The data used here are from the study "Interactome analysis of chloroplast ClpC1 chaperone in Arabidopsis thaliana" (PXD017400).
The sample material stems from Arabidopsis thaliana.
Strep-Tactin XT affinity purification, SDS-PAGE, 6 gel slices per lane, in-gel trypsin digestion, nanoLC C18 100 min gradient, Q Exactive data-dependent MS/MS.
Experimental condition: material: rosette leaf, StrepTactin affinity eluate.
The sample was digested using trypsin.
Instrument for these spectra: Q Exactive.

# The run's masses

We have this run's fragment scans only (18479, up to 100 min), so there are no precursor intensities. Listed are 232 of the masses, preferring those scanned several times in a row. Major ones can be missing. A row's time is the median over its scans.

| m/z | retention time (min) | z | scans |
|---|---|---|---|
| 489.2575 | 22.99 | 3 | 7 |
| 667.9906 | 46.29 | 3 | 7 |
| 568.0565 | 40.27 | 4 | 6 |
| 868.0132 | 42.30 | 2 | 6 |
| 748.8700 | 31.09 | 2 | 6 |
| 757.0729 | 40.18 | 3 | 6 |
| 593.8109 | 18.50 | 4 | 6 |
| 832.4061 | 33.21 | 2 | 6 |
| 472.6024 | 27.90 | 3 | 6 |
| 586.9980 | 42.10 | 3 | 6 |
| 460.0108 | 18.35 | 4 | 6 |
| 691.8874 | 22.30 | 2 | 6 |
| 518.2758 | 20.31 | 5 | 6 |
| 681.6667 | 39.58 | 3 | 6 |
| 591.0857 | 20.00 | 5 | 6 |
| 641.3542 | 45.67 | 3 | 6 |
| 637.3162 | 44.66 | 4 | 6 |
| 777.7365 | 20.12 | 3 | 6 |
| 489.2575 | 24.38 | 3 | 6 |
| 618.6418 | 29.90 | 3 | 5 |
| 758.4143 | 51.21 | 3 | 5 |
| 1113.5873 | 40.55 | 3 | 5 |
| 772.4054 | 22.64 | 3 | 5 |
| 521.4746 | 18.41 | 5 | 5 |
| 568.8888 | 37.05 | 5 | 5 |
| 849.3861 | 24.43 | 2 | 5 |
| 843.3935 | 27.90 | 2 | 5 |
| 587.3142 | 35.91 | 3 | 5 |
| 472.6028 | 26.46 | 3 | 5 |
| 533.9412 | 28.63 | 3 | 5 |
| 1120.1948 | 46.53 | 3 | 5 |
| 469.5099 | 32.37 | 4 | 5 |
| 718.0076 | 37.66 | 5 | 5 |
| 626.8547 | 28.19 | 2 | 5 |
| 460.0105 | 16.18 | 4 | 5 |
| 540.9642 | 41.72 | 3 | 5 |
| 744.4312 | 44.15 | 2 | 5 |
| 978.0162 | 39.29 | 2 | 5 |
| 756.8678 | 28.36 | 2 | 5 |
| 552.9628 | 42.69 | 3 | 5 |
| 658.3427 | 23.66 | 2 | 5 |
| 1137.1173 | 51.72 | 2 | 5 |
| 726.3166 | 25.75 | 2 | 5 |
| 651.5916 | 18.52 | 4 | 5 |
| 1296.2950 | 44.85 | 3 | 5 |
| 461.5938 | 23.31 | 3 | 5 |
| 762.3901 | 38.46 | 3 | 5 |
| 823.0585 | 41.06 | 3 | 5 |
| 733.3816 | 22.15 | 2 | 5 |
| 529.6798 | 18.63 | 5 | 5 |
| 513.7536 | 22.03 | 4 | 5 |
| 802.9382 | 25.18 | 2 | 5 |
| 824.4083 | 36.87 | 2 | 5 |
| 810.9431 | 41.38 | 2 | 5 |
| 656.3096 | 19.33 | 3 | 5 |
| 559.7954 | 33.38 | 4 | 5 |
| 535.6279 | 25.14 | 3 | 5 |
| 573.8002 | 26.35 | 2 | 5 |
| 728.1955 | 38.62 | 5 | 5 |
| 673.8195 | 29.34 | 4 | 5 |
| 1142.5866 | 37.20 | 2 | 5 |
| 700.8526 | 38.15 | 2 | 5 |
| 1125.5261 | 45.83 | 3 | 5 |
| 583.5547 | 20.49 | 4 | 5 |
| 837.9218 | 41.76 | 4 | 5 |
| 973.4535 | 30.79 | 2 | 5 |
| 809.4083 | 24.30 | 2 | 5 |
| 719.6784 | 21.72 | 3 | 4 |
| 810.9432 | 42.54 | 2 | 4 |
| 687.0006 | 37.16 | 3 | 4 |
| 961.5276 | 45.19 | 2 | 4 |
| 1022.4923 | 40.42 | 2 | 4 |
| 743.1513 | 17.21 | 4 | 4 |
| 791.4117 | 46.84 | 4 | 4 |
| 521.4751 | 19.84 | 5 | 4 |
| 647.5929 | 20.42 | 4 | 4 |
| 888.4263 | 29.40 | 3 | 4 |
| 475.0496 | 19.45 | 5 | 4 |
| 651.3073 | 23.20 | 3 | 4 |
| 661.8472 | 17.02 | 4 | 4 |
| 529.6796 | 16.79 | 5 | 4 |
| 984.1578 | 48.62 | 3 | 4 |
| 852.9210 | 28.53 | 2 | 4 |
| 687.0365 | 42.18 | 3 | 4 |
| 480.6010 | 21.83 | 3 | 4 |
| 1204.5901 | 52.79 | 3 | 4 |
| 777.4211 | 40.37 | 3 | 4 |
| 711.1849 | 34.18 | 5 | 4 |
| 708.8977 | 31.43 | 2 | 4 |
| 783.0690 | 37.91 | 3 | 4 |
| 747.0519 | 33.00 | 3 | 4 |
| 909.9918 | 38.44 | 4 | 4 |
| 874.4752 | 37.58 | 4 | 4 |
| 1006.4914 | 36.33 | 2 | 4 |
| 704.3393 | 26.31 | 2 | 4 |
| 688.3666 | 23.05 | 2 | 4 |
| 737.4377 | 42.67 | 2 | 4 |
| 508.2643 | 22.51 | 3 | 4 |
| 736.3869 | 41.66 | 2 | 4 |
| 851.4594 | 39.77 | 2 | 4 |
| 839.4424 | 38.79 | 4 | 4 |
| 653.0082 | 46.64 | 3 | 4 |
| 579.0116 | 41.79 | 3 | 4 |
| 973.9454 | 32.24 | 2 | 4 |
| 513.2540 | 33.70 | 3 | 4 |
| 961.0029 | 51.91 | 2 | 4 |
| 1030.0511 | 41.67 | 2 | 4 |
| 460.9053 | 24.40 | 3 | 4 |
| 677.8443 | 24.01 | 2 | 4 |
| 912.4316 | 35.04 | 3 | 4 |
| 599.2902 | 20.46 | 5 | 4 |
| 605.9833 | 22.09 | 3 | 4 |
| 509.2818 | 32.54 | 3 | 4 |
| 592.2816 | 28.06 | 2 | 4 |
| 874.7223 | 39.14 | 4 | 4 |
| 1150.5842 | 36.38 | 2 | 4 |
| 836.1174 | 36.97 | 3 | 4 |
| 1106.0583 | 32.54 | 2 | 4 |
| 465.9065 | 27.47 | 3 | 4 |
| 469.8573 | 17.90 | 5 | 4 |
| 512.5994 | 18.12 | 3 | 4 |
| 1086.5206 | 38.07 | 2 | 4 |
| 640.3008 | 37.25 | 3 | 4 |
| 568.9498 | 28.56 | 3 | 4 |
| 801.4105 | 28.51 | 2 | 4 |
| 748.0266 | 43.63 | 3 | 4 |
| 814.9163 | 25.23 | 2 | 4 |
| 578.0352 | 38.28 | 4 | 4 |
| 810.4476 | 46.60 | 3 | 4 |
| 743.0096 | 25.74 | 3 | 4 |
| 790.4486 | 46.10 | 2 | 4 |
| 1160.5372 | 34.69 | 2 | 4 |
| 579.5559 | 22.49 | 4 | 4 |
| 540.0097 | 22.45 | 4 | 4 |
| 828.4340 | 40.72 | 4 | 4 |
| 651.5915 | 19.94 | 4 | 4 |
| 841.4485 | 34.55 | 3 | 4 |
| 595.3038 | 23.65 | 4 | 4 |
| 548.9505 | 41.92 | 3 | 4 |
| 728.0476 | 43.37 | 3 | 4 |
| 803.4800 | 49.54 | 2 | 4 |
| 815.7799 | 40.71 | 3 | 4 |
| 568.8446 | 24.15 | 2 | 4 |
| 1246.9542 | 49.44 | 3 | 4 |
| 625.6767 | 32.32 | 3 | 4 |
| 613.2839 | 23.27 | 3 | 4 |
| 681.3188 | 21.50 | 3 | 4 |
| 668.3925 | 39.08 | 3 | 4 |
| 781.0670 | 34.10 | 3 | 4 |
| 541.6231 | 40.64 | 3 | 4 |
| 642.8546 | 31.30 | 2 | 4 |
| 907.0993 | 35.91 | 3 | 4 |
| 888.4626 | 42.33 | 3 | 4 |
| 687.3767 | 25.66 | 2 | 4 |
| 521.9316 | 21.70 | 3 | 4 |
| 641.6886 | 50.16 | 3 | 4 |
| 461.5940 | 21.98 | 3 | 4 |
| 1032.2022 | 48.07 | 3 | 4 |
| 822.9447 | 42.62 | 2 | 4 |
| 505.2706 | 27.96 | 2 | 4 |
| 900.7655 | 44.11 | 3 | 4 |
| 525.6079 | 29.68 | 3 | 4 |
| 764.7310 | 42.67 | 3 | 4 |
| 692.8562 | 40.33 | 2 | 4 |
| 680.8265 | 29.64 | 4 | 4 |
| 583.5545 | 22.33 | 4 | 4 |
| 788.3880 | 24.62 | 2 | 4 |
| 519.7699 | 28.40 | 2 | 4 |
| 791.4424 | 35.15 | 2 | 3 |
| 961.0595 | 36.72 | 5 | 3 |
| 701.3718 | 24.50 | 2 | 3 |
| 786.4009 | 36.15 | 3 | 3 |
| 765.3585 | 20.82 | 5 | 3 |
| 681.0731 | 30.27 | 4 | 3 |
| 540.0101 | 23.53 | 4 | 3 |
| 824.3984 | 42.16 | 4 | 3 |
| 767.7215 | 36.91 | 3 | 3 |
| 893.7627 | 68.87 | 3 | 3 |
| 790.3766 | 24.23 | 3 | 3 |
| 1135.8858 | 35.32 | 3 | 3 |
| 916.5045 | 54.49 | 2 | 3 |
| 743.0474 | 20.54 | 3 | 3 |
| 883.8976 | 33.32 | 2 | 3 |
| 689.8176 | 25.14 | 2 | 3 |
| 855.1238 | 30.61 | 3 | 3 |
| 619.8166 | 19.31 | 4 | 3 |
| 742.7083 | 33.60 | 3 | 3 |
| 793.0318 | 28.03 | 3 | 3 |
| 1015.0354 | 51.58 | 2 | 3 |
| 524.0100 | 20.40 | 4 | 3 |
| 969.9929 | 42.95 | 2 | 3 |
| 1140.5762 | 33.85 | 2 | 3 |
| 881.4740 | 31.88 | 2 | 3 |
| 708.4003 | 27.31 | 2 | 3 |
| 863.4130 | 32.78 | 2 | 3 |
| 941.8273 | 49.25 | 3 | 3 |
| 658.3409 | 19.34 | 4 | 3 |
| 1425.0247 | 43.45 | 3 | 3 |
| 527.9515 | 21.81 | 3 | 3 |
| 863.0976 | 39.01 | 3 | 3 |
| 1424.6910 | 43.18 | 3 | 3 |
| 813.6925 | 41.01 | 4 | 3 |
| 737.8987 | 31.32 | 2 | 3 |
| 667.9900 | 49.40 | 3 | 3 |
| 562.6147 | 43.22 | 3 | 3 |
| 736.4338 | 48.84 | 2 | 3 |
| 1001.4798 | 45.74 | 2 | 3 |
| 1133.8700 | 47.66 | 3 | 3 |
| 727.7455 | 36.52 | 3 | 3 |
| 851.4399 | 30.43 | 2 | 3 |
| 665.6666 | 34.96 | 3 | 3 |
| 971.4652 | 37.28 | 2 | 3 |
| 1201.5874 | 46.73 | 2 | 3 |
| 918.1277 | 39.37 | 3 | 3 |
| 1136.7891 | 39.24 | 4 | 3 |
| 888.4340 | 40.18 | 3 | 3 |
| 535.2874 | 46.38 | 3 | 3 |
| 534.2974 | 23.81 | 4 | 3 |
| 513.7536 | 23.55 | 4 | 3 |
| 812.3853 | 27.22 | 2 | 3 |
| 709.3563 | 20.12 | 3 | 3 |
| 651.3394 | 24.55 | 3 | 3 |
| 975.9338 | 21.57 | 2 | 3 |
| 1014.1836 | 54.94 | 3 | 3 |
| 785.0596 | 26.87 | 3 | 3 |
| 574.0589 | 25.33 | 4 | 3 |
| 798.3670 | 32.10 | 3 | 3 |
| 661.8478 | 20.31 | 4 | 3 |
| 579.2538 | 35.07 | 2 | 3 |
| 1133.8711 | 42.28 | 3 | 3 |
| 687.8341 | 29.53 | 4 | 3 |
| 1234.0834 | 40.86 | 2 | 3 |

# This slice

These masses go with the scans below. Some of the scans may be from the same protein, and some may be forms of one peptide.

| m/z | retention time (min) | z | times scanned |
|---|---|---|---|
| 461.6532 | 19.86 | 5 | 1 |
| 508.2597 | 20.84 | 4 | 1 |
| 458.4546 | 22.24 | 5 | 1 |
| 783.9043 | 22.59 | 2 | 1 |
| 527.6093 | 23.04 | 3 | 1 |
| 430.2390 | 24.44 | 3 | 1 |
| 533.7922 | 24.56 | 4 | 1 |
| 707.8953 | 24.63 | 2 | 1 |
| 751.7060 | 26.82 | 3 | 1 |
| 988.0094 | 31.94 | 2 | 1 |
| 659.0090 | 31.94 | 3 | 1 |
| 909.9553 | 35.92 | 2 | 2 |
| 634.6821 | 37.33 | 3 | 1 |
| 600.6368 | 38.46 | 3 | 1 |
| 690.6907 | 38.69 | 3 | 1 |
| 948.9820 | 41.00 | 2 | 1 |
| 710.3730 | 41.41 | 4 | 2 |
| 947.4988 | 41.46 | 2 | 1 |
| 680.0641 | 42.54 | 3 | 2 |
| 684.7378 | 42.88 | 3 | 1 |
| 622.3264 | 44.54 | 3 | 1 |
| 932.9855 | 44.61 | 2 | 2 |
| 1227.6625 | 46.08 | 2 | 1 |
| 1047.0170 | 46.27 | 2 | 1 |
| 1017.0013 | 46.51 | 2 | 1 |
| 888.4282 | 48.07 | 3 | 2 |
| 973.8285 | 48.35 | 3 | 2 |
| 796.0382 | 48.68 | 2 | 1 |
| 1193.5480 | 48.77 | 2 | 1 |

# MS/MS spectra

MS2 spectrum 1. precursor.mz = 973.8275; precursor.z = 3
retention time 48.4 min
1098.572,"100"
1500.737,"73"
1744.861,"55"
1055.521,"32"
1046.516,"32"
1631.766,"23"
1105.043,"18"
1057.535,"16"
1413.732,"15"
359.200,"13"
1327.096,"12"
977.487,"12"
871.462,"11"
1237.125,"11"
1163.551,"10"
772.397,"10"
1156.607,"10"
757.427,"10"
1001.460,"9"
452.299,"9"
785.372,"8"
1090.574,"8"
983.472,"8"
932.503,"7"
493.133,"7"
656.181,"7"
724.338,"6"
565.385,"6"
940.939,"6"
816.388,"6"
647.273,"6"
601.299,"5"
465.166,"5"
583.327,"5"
Interpretation: ALSSAYMPIGAILMSQEVADVINSHSSK
Conf.: highly likely
Protein: Gamma-aminobutyrate transaminase POP2, mitochondrial (POP2, Q94CE5)
Matched peaks: {"1098.57": "y_21^2", "1500.74": "y_14", "1744.86": "y_16", "1631.77": "y_15", "1057.54": "y_10", "871.46": "y_8", "1237.13": "y_23-NH3^2", "772.40": "y_7", "1156.61": "y_11", "724.34": "b_7", "816.39": "y_15^2"}

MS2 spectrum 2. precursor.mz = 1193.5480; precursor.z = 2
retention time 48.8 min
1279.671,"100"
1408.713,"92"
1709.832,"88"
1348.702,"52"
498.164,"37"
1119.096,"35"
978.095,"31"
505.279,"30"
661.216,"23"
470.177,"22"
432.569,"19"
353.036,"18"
Interpretation: DGPMNYNWEGYAELIQMVQK
Conf.: about even
Protein: Beta-amylase 3, chloroplastic (BAM3, O23553), if the peptide is right
Matched peaks: {"1279.67": "y_11", "1408.71": "y_12", "498.16": "b_5-NH3", "505.28": "y_4", "661.22": "b_6-NH3"}

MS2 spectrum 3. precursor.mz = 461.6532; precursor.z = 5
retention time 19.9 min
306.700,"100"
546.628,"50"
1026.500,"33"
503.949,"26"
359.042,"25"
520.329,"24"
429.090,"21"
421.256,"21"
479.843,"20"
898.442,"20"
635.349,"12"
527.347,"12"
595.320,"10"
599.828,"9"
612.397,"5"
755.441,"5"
Interpretation: AHVIVM(ox)GATNRPNSIDPALRR
Conf.: highly likely
Protein: Cell division control protein 48 homolog A (CDC48A, P54609) (or a close relative)
Matched peaks: {"306.70": "y_5^2", "546.63": "y_15^3", "503.95": "y_13^3", "520.33": "b_5", "421.26": "b_4", "612.40": "y_5"}

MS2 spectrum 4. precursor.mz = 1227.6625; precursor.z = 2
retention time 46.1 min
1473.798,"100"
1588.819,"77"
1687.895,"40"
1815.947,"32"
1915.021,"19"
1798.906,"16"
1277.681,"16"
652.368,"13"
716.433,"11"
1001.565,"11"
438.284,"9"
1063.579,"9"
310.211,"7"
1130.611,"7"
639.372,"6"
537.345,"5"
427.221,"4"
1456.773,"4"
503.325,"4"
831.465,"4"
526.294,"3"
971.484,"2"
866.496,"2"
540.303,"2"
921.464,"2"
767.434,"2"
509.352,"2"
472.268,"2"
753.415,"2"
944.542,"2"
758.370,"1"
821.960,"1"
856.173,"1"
Interpretation: SEIPIVQVDPVFEGLDGGVGSLVK
Conf.: almost certain
Protein: 5'-adenylylsulfate reductase 2, chloroplastic (APR2, P92981)
Matched peaks: {"1473.80": "y_15", "1588.82": "y_16", "1687.90": "y_17", "1815.95": "y_18", "1915.02": "y_19", "1798.91": "y_18-NH3", "1277.68": "y_13", "652.37": "internal PIVQVD", "716.43": "y_8", "1001.57": "y_11", "310.21": "internal PIV", "1130.61": "y_12", "639.37": "b_6", "537.35": "internal PIVQV", "427.22": "b_4", "1456.77": "y_15-NH3", "503.33": "y_5", "831.47": "y_9", "866.50": "b_8", "540.30": "b_5", "767.43": "b_7", "944.54": "y_10"}

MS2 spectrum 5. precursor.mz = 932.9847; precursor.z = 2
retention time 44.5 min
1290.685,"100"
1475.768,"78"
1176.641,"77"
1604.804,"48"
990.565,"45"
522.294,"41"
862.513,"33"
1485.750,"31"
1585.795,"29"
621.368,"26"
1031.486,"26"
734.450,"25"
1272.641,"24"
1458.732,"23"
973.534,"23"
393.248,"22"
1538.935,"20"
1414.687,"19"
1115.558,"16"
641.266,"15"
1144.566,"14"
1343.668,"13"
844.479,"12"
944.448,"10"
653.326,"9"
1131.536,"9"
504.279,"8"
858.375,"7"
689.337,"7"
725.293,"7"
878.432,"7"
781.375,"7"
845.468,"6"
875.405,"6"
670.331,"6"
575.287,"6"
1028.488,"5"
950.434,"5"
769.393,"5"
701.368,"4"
Interpretation: LFEGQNWQQLVEFVK
Conf.: almost certain
Protein: Beta-amylase 3, chloroplastic (BAM3, O23553)
Matched peaks: {"1290.69": "y_10", "1475.77": "y_12", "1176.64": "y_9", "1604.80": "y_13", "990.57": "y_8", "522.29": "y_4", "862.51": "y_7", "621.37": "y_5", "734.45": "y_6", "1458.73": "y_12-NH3", "973.53": "y_8-NH3", "393.25": "y_3", "1343.67": "b_11", "844.48": "y_7-H2O", "1131.54": "b_9", "504.28": "y_4-H2O", "858.38": "b_7-NH3", "689.34": "b_6", "845.47": "y_7-NH3", "875.41": "b_7", "575.29": "b_5", "701.37": "y_11-NH3^2"}

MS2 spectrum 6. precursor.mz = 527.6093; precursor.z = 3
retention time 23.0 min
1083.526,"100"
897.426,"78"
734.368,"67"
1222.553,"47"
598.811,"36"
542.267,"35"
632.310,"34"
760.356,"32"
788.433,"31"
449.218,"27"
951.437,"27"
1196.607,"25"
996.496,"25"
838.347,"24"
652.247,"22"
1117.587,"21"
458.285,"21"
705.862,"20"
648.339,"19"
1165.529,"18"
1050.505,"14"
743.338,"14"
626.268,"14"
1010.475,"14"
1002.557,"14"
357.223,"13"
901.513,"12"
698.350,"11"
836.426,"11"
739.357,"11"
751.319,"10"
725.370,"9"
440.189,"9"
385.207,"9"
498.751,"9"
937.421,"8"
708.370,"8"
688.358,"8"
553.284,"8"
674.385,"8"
Interpretation: unidentified

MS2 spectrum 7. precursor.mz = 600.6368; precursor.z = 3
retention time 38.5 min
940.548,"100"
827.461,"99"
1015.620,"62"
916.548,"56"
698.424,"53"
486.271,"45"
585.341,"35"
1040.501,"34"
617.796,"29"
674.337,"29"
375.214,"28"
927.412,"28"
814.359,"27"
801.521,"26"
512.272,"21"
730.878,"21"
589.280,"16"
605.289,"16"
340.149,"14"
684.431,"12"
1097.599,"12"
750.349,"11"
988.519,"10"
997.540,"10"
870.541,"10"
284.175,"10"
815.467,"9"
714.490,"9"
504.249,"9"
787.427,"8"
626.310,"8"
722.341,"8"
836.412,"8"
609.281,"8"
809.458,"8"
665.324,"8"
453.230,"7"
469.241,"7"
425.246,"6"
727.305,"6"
Interpretation: (pyro)-QEVLLGHLDWNPMHK
Conf.: almost certain
Protein: V-type proton ATPase subunit H (VHA-H, Q9LX65)
Matched peaks: {"1040.50": "y_8", "617.80": "y_10^2", "674.34": "y_11^2", "927.41": "y_7", "512.27": "y_4", "730.88": "y_12^2", "589.28": "y_9^2", "340.15": "b_3", "750.35": "b_13-NH3^2", "988.52": "b_9", "284.18": "y_2", "626.31": "y_5", "836.41": "y_14-NH3^2", "609.28": "y_5-NH3", "665.32": "y_11-H2O^2", "453.23": "b_4"}
Likely also present: NFLELVPDVR [z=2] - y_4 486.27, b_4 504.25, y_5 585.34, y_6 698.42, y_7 827.46, y_8 940.55

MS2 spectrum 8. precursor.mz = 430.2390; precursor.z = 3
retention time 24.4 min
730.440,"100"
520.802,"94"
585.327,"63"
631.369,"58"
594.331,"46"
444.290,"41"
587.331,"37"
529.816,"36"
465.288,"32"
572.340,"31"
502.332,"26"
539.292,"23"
Interpretation: TEEAKVEELIK
Conf.: almost certain
Protein: T-complex protein 1 subunit theta (CCT8, Q94K05)
Matched peaks: {"730.44": "y_6", "520.80": "y_9-H2O^2", "585.33": "y_10-H2O^2", "631.37": "y_5", "594.33": "y_10^2", "529.82": "y_9^2", "465.29": "y_8^2", "502.33": "y_4"}

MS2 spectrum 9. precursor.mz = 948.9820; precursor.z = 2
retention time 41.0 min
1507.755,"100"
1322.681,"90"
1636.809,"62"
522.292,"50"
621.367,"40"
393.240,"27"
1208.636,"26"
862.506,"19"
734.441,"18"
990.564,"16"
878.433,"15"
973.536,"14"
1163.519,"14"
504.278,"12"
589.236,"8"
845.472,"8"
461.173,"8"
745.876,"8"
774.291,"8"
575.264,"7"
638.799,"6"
Relative to scan 5, this peptide measures about 31.99 Da heavier. Recurring here: scan 5's y_4, y_5, y_6, y_7 and y_8. Shifted by that mass: scan 5's b_9 to 1163.52, y_9 to 1208.64, y_10 to 1322.68, y_12 to 1507.76, y_13 to 1636.81.
Interpretation: LFEGQNW(diox)QQLVEFVK
Conf.: highly likely
Protein: Beta-amylase 3, chloroplastic (BAM3, O23553)
Matched peaks: {"1507.76": "y_12", "1322.68": "y_10", "1636.81": "y_13", "522.29": "y_4", "621.37": "y_5", "1208.64": "y_9", "862.51": "y_7", "734.44": "y_6", "990.56": "y_8", "973.54": "y_8-NH3", "1163.52": "b_9", "504.28": "y_4-H2O", "589.24": "internal QNW(diox)Q", "845.47": "y_7-NH3", "745.88": "y_12-NH3^2"}

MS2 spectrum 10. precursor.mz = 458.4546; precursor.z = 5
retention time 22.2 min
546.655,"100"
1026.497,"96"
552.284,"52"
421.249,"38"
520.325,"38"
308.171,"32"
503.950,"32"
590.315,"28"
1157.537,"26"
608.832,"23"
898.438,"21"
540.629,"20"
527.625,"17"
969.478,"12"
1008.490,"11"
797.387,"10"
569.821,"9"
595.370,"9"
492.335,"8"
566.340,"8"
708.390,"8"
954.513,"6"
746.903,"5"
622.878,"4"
Relative to scan 3, the neutral mass is about 15.99 Da lighter. The peaks in common include scan 3's b_4, b_5 and y_13^3.
Interpretation: AHVIVMGATNRPNSIDPALRR
Conf.: highly likely
Protein: Cell division control protein 48 homolog A (CDC48A, P54609) (or a close relative)
Matched peaks: {"421.25": "b_4", "520.33": "b_5", "308.17": "b_3", "503.95": "y_13^3", "590.32": "y_16^3", "527.63": "y_14^3", "569.82": "y_10^2", "595.37": "y_5-NH3", "708.39": "b_7", "746.90": "y_13-NH3^2"}

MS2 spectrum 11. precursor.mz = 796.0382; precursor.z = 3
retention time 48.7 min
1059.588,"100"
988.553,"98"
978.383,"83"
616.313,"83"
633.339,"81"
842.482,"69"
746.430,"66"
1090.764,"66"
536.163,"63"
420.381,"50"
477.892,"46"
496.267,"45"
Interpretation: DGPMNYNWEGYAELIQMVQK
Conf.: highly likely
Protein: Beta-amylase 3, chloroplastic (BAM3, O23553)
Matched peaks: {"1059.59": "y_9", "988.55": "y_8", "978.38": "b_8", "616.31": "y_5-NH3", "633.34": "y_5", "842.48": "y_7-NH3", "746.43": "y_6"}

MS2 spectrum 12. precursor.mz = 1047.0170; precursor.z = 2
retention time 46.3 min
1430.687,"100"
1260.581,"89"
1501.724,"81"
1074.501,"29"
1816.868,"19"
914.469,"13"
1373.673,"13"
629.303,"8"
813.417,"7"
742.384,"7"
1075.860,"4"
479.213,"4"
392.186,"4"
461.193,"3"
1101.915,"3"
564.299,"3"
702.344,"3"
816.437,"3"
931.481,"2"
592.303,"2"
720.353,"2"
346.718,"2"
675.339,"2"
Interpretation: YLDSLAGLWC(cam)TALGGNEPR
Conf.: almost certain
Protein: Gamma-aminobutyrate transaminase POP2, mitochondrial (POP2, Q94CE5)
Matched peaks: {"1430.69": "y_13", "1260.58": "y_11", "1501.72": "y_14", "1074.50": "y_10", "1816.87": "y_17", "914.47": "y_9", "1373.67": "y_12", "629.30": "y_6", "813.42": "y_8", "742.38": "y_7", "479.21": "b_4", "392.19": "b_3", "564.30": "a_5", "702.34": "b_7-H2O", "592.30": "b_5", "720.35": "b_7"}

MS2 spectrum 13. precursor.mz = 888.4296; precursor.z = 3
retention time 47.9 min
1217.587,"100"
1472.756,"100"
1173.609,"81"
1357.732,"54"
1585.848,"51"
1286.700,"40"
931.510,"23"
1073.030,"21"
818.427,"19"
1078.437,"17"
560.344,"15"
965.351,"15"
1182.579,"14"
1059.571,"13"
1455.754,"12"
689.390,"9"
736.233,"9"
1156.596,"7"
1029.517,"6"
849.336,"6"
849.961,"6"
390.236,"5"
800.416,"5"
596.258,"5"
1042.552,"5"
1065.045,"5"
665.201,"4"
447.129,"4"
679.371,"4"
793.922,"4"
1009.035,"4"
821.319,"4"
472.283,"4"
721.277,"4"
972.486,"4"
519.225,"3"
Interpretation: TQAW(diox)SDEDLLDALNQLEEGLKDK
Conf.: highly likely
Protein: V-type proton ATPase subunit H (VHA-H, Q9LX65)
Matched peaks: {"1217.59": "y_21^2", "1472.76": "y_13", "1173.61": "y_10", "1357.73": "y_12", "1585.85": "y_14", "1286.70": "y_11", "931.51": "y_8", "1073.03": "y_19^2", "818.43": "y_7", "1078.44": "b_9", "560.34": "y_5", "965.35": "b_8", "1059.57": "y_9", "689.39": "y_6", "1156.60": "y_10-NH3", "1029.52": "y_18^2", "849.96": "y_15^2", "390.24": "y_3", "800.42": "y_7-H2O", "1042.55": "y_9-NH3", "679.37": "y_12^2", "721.28": "b_6", "519.23": "b_4"}

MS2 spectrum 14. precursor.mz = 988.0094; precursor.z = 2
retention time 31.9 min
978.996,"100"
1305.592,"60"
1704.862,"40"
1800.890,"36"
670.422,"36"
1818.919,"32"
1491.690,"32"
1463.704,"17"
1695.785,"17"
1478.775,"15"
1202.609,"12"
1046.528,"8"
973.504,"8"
Interpretation: RNPEYISLGC(cam)DSVPVLR
Conf.: almost certain
Protein: Beta-amylase 3, chloroplastic (BAM3, O23553)
Matched peaks: {"979.00": "precursor-H2O^2", "1305.59": "b_11", "1704.86": "y_15", "1800.89": "b_16", "670.42": "y_6", "1818.92": "y_16", "1491.69": "b_13", "1478.78": "y_13", "1202.61": "y_11", "973.50": "b_8"}

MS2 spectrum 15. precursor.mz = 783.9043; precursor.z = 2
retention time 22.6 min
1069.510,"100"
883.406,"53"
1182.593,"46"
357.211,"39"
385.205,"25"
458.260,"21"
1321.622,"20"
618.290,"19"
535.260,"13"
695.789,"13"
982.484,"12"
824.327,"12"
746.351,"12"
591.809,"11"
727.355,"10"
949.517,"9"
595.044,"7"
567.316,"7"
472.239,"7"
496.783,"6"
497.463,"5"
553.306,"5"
Interpretation: LGDVISVHQC(cam)PDVK
Conf.: almost certain
Protein: Cell division control protein 48 homolog A (CDC48A, P54609) (or a close relative)
Matched peaks: {"1069.51": "y_9", "883.41": "y_7", "1182.59": "y_10", "357.21": "a_4", "385.21": "b_4", "458.26": "y_4", "1321.62": "b_12", "618.29": "y_5", "535.26": "y_9^2", "982.48": "y_8", "746.35": "y_6", "591.81": "y_10^2", "727.36": "y_13^2", "949.52": "b_9", "567.32": "b_6-H2O"}

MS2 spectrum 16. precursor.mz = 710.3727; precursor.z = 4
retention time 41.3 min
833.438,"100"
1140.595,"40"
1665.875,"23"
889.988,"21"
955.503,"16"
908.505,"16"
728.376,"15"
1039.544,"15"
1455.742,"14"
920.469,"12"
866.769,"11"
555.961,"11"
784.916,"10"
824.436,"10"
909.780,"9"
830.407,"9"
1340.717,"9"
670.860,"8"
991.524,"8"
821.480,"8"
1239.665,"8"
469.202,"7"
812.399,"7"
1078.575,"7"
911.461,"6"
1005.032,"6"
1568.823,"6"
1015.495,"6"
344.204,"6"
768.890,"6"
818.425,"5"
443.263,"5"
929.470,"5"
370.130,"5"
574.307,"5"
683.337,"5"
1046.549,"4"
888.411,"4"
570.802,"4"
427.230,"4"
Interpretation: NDASVPVFVMLPLDTVTMSGHLNKPR
Conf.: almost certain
Protein: Beta-amylase 3, chloroplastic (BAM3, O23553)
Matched peaks: {"833.44": "y_15^2", "1140.60": "y_10", "1665.88": "y_15", "889.99": "y_16^2", "955.50": "y_17^2", "908.51": "y_8", "728.38": "y_13^2", "1039.54": "y_9", "1455.74": "y_13", "555.96": "y_15^3", "784.92": "y_14^2", "824.44": "y_15-H2O^2", "830.41": "b_8", "1340.72": "y_12", "670.86": "y_12^2", "821.48": "y_7", "1239.67": "y_11", "469.20": "b_5-H2O", "812.40": "b_8-H2O", "1078.58": "y_19^2", "911.46": "b_9-H2O", "1005.03": "y_18^2", "1568.82": "y_14", "344.20": "internal VML", "443.26": "internal VPVF", "929.47": "b_9", "574.31": "internal PVFVM", "683.34": "b_7", "570.80": "y_10^2"}

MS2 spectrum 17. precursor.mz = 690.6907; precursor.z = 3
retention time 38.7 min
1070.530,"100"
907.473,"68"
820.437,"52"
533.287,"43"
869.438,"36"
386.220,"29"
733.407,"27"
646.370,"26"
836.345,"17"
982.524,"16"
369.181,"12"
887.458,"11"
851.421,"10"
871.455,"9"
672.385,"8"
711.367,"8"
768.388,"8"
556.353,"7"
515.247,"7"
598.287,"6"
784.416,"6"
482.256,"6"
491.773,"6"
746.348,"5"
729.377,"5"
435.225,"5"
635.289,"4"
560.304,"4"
Interpretation: TQGVETLGTIYSSSLFPNR
Conf.: almost certain
Protein: Protoporphyrinogen oxidase 1, chloroplastic (PPOX1, P55826)
Matched peaks: {"1070.53": "y_9", "907.47": "y_8", "820.44": "y_7", "533.29": "y_4", "869.44": "b_9-H2O", "386.22": "y_3", "733.41": "y_6", "646.37": "y_5", "982.52": "b_10-H2O", "369.18": "b_4-NH3", "887.46": "b_9", "711.37": "b_7-H2O", "768.39": "b_8-H2O", "515.25": "b_5", "598.29": "b_6-H2O", "729.38": "b_7", "435.23": "internal GTIY"}

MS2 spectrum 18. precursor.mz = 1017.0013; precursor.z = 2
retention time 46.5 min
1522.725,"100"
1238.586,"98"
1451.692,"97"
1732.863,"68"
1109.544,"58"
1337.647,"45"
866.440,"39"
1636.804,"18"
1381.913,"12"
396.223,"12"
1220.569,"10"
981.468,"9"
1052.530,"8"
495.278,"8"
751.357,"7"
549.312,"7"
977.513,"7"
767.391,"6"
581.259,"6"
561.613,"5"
Interpretation: WNPLANVEGADVW(diox)NFLR
Conf.: highly likely
Protein: 5'-adenylylsulfate reductase 2, chloroplastic (APR2, P92981)
Matched peaks: {"1522.73": "y_13", "1238.59": "y_10", "1451.69": "y_12", "1732.86": "y_15", "1109.54": "y_9", "1337.65": "y_11", "866.44": "y_6", "396.22": "internal NPLA", "1220.57": "y_10-H2O", "981.47": "b_9", "1052.53": "b_10", "549.31": "y_4", "767.39": "y_5"}

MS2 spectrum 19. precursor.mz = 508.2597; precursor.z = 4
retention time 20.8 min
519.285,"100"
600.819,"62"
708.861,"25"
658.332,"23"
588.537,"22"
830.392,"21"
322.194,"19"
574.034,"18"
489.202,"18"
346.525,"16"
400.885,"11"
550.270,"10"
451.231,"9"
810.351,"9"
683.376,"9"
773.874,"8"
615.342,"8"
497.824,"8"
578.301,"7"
Interpretation: KDLEQTDYPVRHPEFR
Conf.: highly likely
Protein: Isoform 2 of Serine/threonine protein phosphatase 2A 55 kDa regulatory subunit B beta isoform (PP2AB2, Q39247-2) (or a close relative)
Matched peaks: {"519.29": "y_8^2", "600.82": "y_9^2", "708.86": "y_11^2", "658.33": "y_10^2", "830.39": "b_7", "346.53": "y_8^3", "400.89": "y_9^3", "451.23": "y_3"}

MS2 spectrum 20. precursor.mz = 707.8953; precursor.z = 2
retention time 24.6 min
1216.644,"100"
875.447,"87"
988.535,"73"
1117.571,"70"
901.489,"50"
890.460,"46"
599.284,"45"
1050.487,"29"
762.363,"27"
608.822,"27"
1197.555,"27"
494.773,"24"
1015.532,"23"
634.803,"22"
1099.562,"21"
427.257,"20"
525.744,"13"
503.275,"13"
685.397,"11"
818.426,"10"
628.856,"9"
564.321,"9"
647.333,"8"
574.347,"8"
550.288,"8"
Interpretation: VVVELGDEIDAKK
Conf.: almost certain
Protein: Trigger factor-like protein TIG, Chloroplastic (TIG, Q8S9L5)
Matched peaks: {"1216.64": "y_11", "875.45": "y_8", "988.54": "y_9", "1117.57": "y_10", "608.82": "y_11^2", "494.77": "y_9^2", "1099.56": "y_10-H2O", "427.26": "b_4", "685.40": "y_6-H2O", "818.43": "y_7", "574.35": "y_5", "550.29": "y_10-H2O^2"}

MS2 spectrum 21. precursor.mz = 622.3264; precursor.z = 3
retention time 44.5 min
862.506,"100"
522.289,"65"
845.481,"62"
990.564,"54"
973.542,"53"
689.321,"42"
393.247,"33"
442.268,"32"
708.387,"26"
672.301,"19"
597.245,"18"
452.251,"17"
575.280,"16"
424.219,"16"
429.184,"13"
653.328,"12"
The same neutral mass as scan 5, in a different charge state and at about the same time. Shared peaks include that scan's b_5, b_6, y_3, y_4, y_7 and y_8.
Interpretation: LFEGQNWQQLVEFVK
Conf.: highly likely
Protein: Beta-amylase 3, chloroplastic (BAM3, O23553)
Matched peaks: {"862.51": "y_7", "522.29": "y_4", "845.48": "y_7-NH3", "990.56": "y_8", "973.54": "y_8-NH3", "689.32": "b_6", "393.25": "y_3", "672.30": "b_6-NH3", "575.28": "b_5", "429.18": "internal QNW"}

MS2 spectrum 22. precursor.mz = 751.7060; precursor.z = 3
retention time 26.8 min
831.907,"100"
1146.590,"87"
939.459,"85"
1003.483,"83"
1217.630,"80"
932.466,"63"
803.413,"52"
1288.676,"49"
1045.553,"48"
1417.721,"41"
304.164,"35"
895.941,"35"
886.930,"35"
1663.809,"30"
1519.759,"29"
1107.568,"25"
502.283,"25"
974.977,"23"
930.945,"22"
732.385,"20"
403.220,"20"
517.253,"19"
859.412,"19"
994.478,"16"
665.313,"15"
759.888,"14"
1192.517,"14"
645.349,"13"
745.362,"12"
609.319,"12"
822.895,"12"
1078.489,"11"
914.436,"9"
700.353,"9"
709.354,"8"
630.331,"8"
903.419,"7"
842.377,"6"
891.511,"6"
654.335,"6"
Interpretation: VFGASQGSTEAATLEASKNPMR selected as M+1
Conf.: almost certain
Protein: Isoform 2 of Serine/threonine protein phosphatase 2A 55 kDa regulatory subunit B beta isoform (PP2AB2, Q39247-2) (or a close relative)
Matched peaks: {"831.91": "y_16^2", "1146.59": "y_10", "939.46": "y_18^2", "1003.48": "y_20^2", "1217.63": "y_11", "932.47": "y_8", "803.41": "y_7", "1288.68": "y_12", "1045.55": "y_9", "1417.72": "y_13", "304.16": "b_3", "895.94": "y_17^2", "886.93": "y_17-H2O^2", "974.98": "y_19^2", "930.95": "y_18-NH3^2", "732.39": "y_6", "403.22": "y_3", "517.25": "y_4", "859.41": "b_18-H2O^2", "994.48": "y_20-H2O^2", "759.89": "y_14^2", "645.35": "y_5", "745.36": "precursor-H2O^3", "609.32": "y_11^2", "822.90": "y_16-H2O^2", "914.44": "y_8-H2O", "700.35": "y_13-H2O^2", "709.35": "y_13^2"}

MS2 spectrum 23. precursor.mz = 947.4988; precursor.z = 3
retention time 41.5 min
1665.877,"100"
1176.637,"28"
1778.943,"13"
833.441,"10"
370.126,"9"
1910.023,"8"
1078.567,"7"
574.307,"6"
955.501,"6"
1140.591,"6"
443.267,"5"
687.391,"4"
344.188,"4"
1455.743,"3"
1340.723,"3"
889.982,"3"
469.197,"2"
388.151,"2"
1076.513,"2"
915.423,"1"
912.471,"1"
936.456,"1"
Interpretation: NDASVPVFVMLPLDTVTMSGHLNKPR selected as M+2
Conf.: highly likely
Protein: Beta-amylase 3, chloroplastic (BAM3, O23553)
Matched peaks: {"1665.88": "y_15", "1176.64": "y_21^2", "1778.94": "y_16", "833.44": "y_15^2", "1910.02": "y_17", "1078.57": "y_19^2", "574.31": "internal PVFVM", "955.50": "y_17^2", "1140.59": "y_10", "443.27": "internal VPVF", "687.39": "internal PVFVML", "1455.74": "y_13", "1340.72": "y_12", "889.98": "y_16^2", "469.20": "b_5-H2O", "388.15": "b_4"}

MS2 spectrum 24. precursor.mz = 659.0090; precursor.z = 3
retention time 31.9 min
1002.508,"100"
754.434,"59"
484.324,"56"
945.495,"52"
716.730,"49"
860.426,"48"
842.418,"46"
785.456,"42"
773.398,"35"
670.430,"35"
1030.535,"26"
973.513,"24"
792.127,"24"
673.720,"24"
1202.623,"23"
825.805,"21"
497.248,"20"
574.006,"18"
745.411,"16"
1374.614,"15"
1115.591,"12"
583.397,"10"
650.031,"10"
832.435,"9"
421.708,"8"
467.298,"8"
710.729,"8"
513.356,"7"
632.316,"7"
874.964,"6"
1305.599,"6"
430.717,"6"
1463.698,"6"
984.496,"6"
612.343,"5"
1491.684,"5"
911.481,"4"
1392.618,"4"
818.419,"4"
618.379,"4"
The same neutral mass as scan 14, at another charge and at about the same time. Recurring here: scan 14's b_8, b_11, b_13, y_6 and y_11.
Interpretation: RNPEYISLGC(cam)DSVPVLR
Conf.: almost certain
Protein: Beta-amylase 3, chloroplastic (BAM3, O23553)
Matched peaks: {"1002.51": "y_9", "484.32": "y_4", "945.50": "y_8", "860.43": "b_7", "842.42": "b_7-H2O", "785.46": "y_7", "773.40": "b_6", "670.43": "y_6", "1030.54": "b_9", "973.51": "b_8", "1202.62": "y_11", "497.25": "b_4", "1374.61": "b_12-H2O", "1115.59": "y_10", "583.40": "y_5", "832.44": "a_7", "421.71": "b_7-H2O^2", "467.30": "y_4-NH3", "1305.60": "b_11", "430.72": "b_7^2", "1463.70": "a_13", "984.50": "y_9-H2O", "1491.68": "b_13", "1392.62": "b_12"}

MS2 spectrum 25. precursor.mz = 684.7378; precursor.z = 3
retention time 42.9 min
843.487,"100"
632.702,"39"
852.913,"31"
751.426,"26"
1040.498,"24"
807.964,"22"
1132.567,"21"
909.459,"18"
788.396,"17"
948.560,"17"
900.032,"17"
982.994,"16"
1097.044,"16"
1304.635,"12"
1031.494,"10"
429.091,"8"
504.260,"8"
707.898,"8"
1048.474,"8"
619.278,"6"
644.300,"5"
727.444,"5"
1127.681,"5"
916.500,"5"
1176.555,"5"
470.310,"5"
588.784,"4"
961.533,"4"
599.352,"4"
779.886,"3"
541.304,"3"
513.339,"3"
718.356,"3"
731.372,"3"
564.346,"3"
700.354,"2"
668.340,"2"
Interpretation: GVPIAISC(pam)LSSLLKEPVVR
Conf.: more likely than not
Protein: V-type proton ATPase subunit H (VHA-H, Q9LX65), if the peptide is right
Matched peaks: {"843.49": "y_15^2", "632.70": "y_17^3", "751.43": "y_13^2", "807.96": "y_14^2", "948.56": "y_17^2", "900.03": "y_16^2", "707.90": "y_12^2", "727.44": "y_6", "1127.68": "y_10", "470.31": "y_4", "599.35": "y_5", "564.35": "y_10^2"}

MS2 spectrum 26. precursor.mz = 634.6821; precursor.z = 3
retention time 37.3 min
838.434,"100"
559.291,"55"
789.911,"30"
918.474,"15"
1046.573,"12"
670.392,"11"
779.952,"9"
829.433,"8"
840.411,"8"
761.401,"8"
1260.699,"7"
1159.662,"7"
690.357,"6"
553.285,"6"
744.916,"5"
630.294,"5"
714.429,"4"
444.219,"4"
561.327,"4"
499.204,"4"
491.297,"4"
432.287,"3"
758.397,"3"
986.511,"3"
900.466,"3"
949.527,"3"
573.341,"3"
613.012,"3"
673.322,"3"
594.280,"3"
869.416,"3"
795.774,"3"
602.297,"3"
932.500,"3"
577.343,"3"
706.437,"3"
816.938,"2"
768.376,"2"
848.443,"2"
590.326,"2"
Interpretation: LLPGC(cam)TTLKEVEETLAK
Conf.: almost certain
Protein: Trigger factor-like protein TIG, Chloroplastic (TIG, Q8S9L5)
Matched peaks: {"838.43": "y_15^2", "559.29": "y_15^3", "789.91": "y_14^2", "918.47": "y_8", "1046.57": "y_9", "829.43": "y_15-H2O^2", "761.40": "y_13^2", "1260.70": "y_11", "1159.66": "y_10", "690.36": "y_6", "630.29": "internal PGC(cam)TTL", "561.33": "y_5", "432.29": "y_4", "900.47": "y_8-H2O"}

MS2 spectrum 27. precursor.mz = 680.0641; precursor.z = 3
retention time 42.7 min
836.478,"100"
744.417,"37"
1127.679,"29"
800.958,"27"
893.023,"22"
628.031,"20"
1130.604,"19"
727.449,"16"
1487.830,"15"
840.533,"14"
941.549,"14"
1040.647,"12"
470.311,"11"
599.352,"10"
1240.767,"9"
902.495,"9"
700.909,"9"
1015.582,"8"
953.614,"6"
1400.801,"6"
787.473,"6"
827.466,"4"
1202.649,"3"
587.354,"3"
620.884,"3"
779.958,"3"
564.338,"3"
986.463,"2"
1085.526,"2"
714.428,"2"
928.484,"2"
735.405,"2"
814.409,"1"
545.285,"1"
Interpretation: GVPIAISC(cam)LSSLLKEPVVR
Conf.: almost certain
Protein: V-type proton ATPase subunit H (VHA-H, Q9LX65)
Matched peaks: {"836.48": "y_15^2", "744.42": "y_13^2", "1127.68": "y_10", "800.96": "y_14^2", "893.02": "y_16^2", "628.03": "y_17^3", "727.45": "y_6", "1487.83": "y_13", "840.53": "y_7", "941.55": "y_17^2", "1040.65": "y_9", "470.31": "y_4", "599.35": "y_5", "1240.77": "y_11", "700.91": "y_12^2", "953.61": "y_8", "1400.80": "y_12", "827.47": "y_15-H2O^2", "620.88": "y_11^2", "564.34": "y_10^2", "735.41": "y_13-H2O^2"}

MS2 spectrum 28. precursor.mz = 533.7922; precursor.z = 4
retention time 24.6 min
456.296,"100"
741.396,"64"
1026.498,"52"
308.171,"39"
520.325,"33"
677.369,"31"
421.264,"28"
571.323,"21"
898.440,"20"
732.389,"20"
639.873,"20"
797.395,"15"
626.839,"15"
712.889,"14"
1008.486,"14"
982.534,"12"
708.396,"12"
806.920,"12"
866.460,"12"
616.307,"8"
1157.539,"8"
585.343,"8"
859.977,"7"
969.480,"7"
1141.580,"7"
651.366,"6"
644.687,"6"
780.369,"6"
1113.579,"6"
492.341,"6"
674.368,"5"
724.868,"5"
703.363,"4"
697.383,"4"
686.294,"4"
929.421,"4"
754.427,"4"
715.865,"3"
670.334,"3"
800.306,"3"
Against scan 10, this peptide measures about 156.10 Da lighter. Shared peaks include that scan's b_3, b_5 and b_7.
Interpretation: AHVIVMGATNRPNSIDPALR
Conf.: almost certain
Protein: Cell division control protein 48 homolog A (CDC48A, P54609) (or a close relative)
Matched peaks: {"456.30": "y_4", "741.40": "y_14^2", "308.17": "b_3", "520.33": "b_5", "677.37": "y_12^2", "421.26": "b_4", "571.32": "y_5", "732.39": "y_14-H2O^2", "626.84": "y_11^2", "712.89": "y_13^2", "982.53": "y_9", "708.40": "b_7", "806.92": "y_15^2", "651.37": "b_6", "724.87": "b_14^2", "715.87": "b_14-H2O^2"}

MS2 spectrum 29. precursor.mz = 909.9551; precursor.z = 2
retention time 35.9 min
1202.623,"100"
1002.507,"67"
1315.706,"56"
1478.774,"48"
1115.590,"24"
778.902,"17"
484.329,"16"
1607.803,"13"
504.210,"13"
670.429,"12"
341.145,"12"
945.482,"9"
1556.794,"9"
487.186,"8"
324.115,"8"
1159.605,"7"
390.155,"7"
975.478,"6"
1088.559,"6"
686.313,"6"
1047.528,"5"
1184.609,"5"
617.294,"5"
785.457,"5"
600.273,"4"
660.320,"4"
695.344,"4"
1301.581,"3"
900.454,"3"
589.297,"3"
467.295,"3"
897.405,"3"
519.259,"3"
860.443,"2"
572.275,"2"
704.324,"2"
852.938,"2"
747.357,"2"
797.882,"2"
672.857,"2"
Compared with scan 14, this peptide measures about 156.11 Da lighter. Recurring here: scan 14's y_6, y_11 and y_13.
Interpretation: NPEYISLGC(cam)DSVPVLR
Conf.: almost certain
Protein: Beta-amylase 3, chloroplastic (BAM3, O23553)
Matched peaks: {"1202.62": "y_11", "1002.51": "y_9", "1315.71": "y_12", "1478.77": "y_13", "1115.59": "y_10", "484.33": "y_4", "1607.80": "y_14", "504.21": "b_4", "670.43": "y_6", "341.15": "b_3", "945.48": "y_8", "487.19": "b_4-NH3", "324.12": "b_3-NH3", "686.31": "b_6-H2O", "1184.61": "y_11-H2O", "617.29": "b_5", "785.46": "y_7", "600.27": "b_5-NH3", "589.30": "a_5", "467.30": "y_4-NH3", "704.32": "b_6", "852.94": "y_15^2"}

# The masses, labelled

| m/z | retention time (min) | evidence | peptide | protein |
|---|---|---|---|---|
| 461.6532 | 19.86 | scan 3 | AHVIVM(ox)GATNRPNSIDPALRR | CDC48A (or a close relative) |
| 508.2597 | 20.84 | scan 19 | KDLEQTDYPVRHPEFR | PP2AB2 (or a close relative) |
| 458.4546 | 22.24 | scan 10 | AHVIVMGATNRPNSIDPALRR | CDC48A (or a close relative) |
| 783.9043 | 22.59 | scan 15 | LGDVISVHQC(cam)PDVK | CDC48A (or a close relative) |
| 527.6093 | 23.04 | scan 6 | not assigned | - |
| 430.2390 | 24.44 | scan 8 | TEEAKVEELIK | CCT8 |
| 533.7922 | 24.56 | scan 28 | AHVIVMGATNRPNSIDPALR | CDC48A (or a close relative) |
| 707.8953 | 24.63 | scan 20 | VVVELGDEIDAKK | TIG |
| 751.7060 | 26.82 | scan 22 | VFGASQGSTEAATLEASKNPMR selected as M+1 | PP2AB2 (or a close relative) |
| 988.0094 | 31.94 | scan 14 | RNPEYISLGC(cam)DSVPVLR | BAM3 |
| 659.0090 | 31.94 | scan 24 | RNPEYISLGC(cam)DSVPVLR | BAM3 |
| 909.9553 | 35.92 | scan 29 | NPEYISLGC(cam)DSVPVLR | BAM3 |
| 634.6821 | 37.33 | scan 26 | LLPGC(cam)TTLKEVEETLAK | TIG |
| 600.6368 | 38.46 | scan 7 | (pyro)-QEVLLGHLDWNPMHK | VHA-H |
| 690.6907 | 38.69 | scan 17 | TQGVETLGTIYSSSLFPNR | PPOX1 |
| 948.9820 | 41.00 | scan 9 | LFEGQNW(diox)QQLVEFVK | BAM3 |
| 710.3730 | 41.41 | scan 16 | NDASVPVFVMLPLDTVTMSGHLNKPR | BAM3 |
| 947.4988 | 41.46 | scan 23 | NDASVPVFVMLPLDTVTMSGHLNKPR selected as M+2 | BAM3 |
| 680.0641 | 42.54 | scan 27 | GVPIAISC(cam)LSSLLKEPVVR | VHA-H |
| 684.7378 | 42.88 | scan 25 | GVPIAISC(pam)LSSLLKEPVVR (uncertain) | VHA-H, if the peptide is right |
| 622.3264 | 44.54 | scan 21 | LFEGQNWQQLVEFVK | BAM3 |
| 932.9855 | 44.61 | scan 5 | LFEGQNWQQLVEFVK | BAM3 |
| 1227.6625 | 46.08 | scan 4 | SEIPIVQVDPVFEGLDGGVGSLVK | APR2 |
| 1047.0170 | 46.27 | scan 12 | YLDSLAGLWC(cam)TALGGNEPR | POP2 |
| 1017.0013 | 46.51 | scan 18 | WNPLANVEGADVW(diox)NFLR | APR2 |
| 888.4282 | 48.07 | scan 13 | TQAW(diox)SDEDLLDALNQLEEGLKDK | VHA-H |
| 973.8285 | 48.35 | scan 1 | ALSSAYMPIGAILMSQEVADVINSHSSK | POP2 |
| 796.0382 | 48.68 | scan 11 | DGPMNYNWEGYAELIQMVQK | BAM3 |
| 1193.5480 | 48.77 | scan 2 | DGPMNYNWEGYAELIQMVQK (uncertain) | BAM3, if the peptide is right |

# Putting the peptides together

- Scans 1 and 12: 2 peptides of Gamma-aminobutyrate transaminase POP2, mitochondrial (POP2, Q94CE5). These scans cover residues 89-107 and 328-355 of its 504 residues.
- Scans 3, 10, 15 and 28: 3 peptides of Cell division control protein 48 homolog A (CDC48A, P54609). These scans cover residues 100-113 and 342-362 of its 809 residues. Each could also come from a close relative.
- Scans 4 and 18: 2 peptides of 5'-adenylylsulfate reductase 2, chloroplastic (APR2, P92981). These scans cover residues 227-267 of its 454 residues.
- Scans 5, 9, 11, 14, 16, 21, 23, 24 and 29: 5 peptides of Beta-amylase 3, chloroplastic (BAM3, O23553). These scans cover residues 82-107, 136-155, 204-220 and 494-508 of its 548 residues. Scan 2 may belong here too.
- Scans 7, 13 and 27: 3 peptides of V-type proton ATPase subunit H (VHA-H, Q9LX65). These scans cover residues 171-189, 293-315 and 327-341 of its 441 residues. Scan 25 may belong here too.
- Scans 19 and 22: 2 peptides of Isoform 2 of Serine/threonine protein phosphatase 2A 55 kDa regulatory subunit B beta isoform (PP2AB2, Q39247-2). These scans cover residues 76-91 and 412-433 of its 500 residues. Each could also come from a close relative.
- Scans 20 and 26: 2 peptides of Trigger factor-like protein TIG, Chloroplastic (TIG, Q8S9L5). These scans cover residues 232-244 and 373-389 of its 547 residues.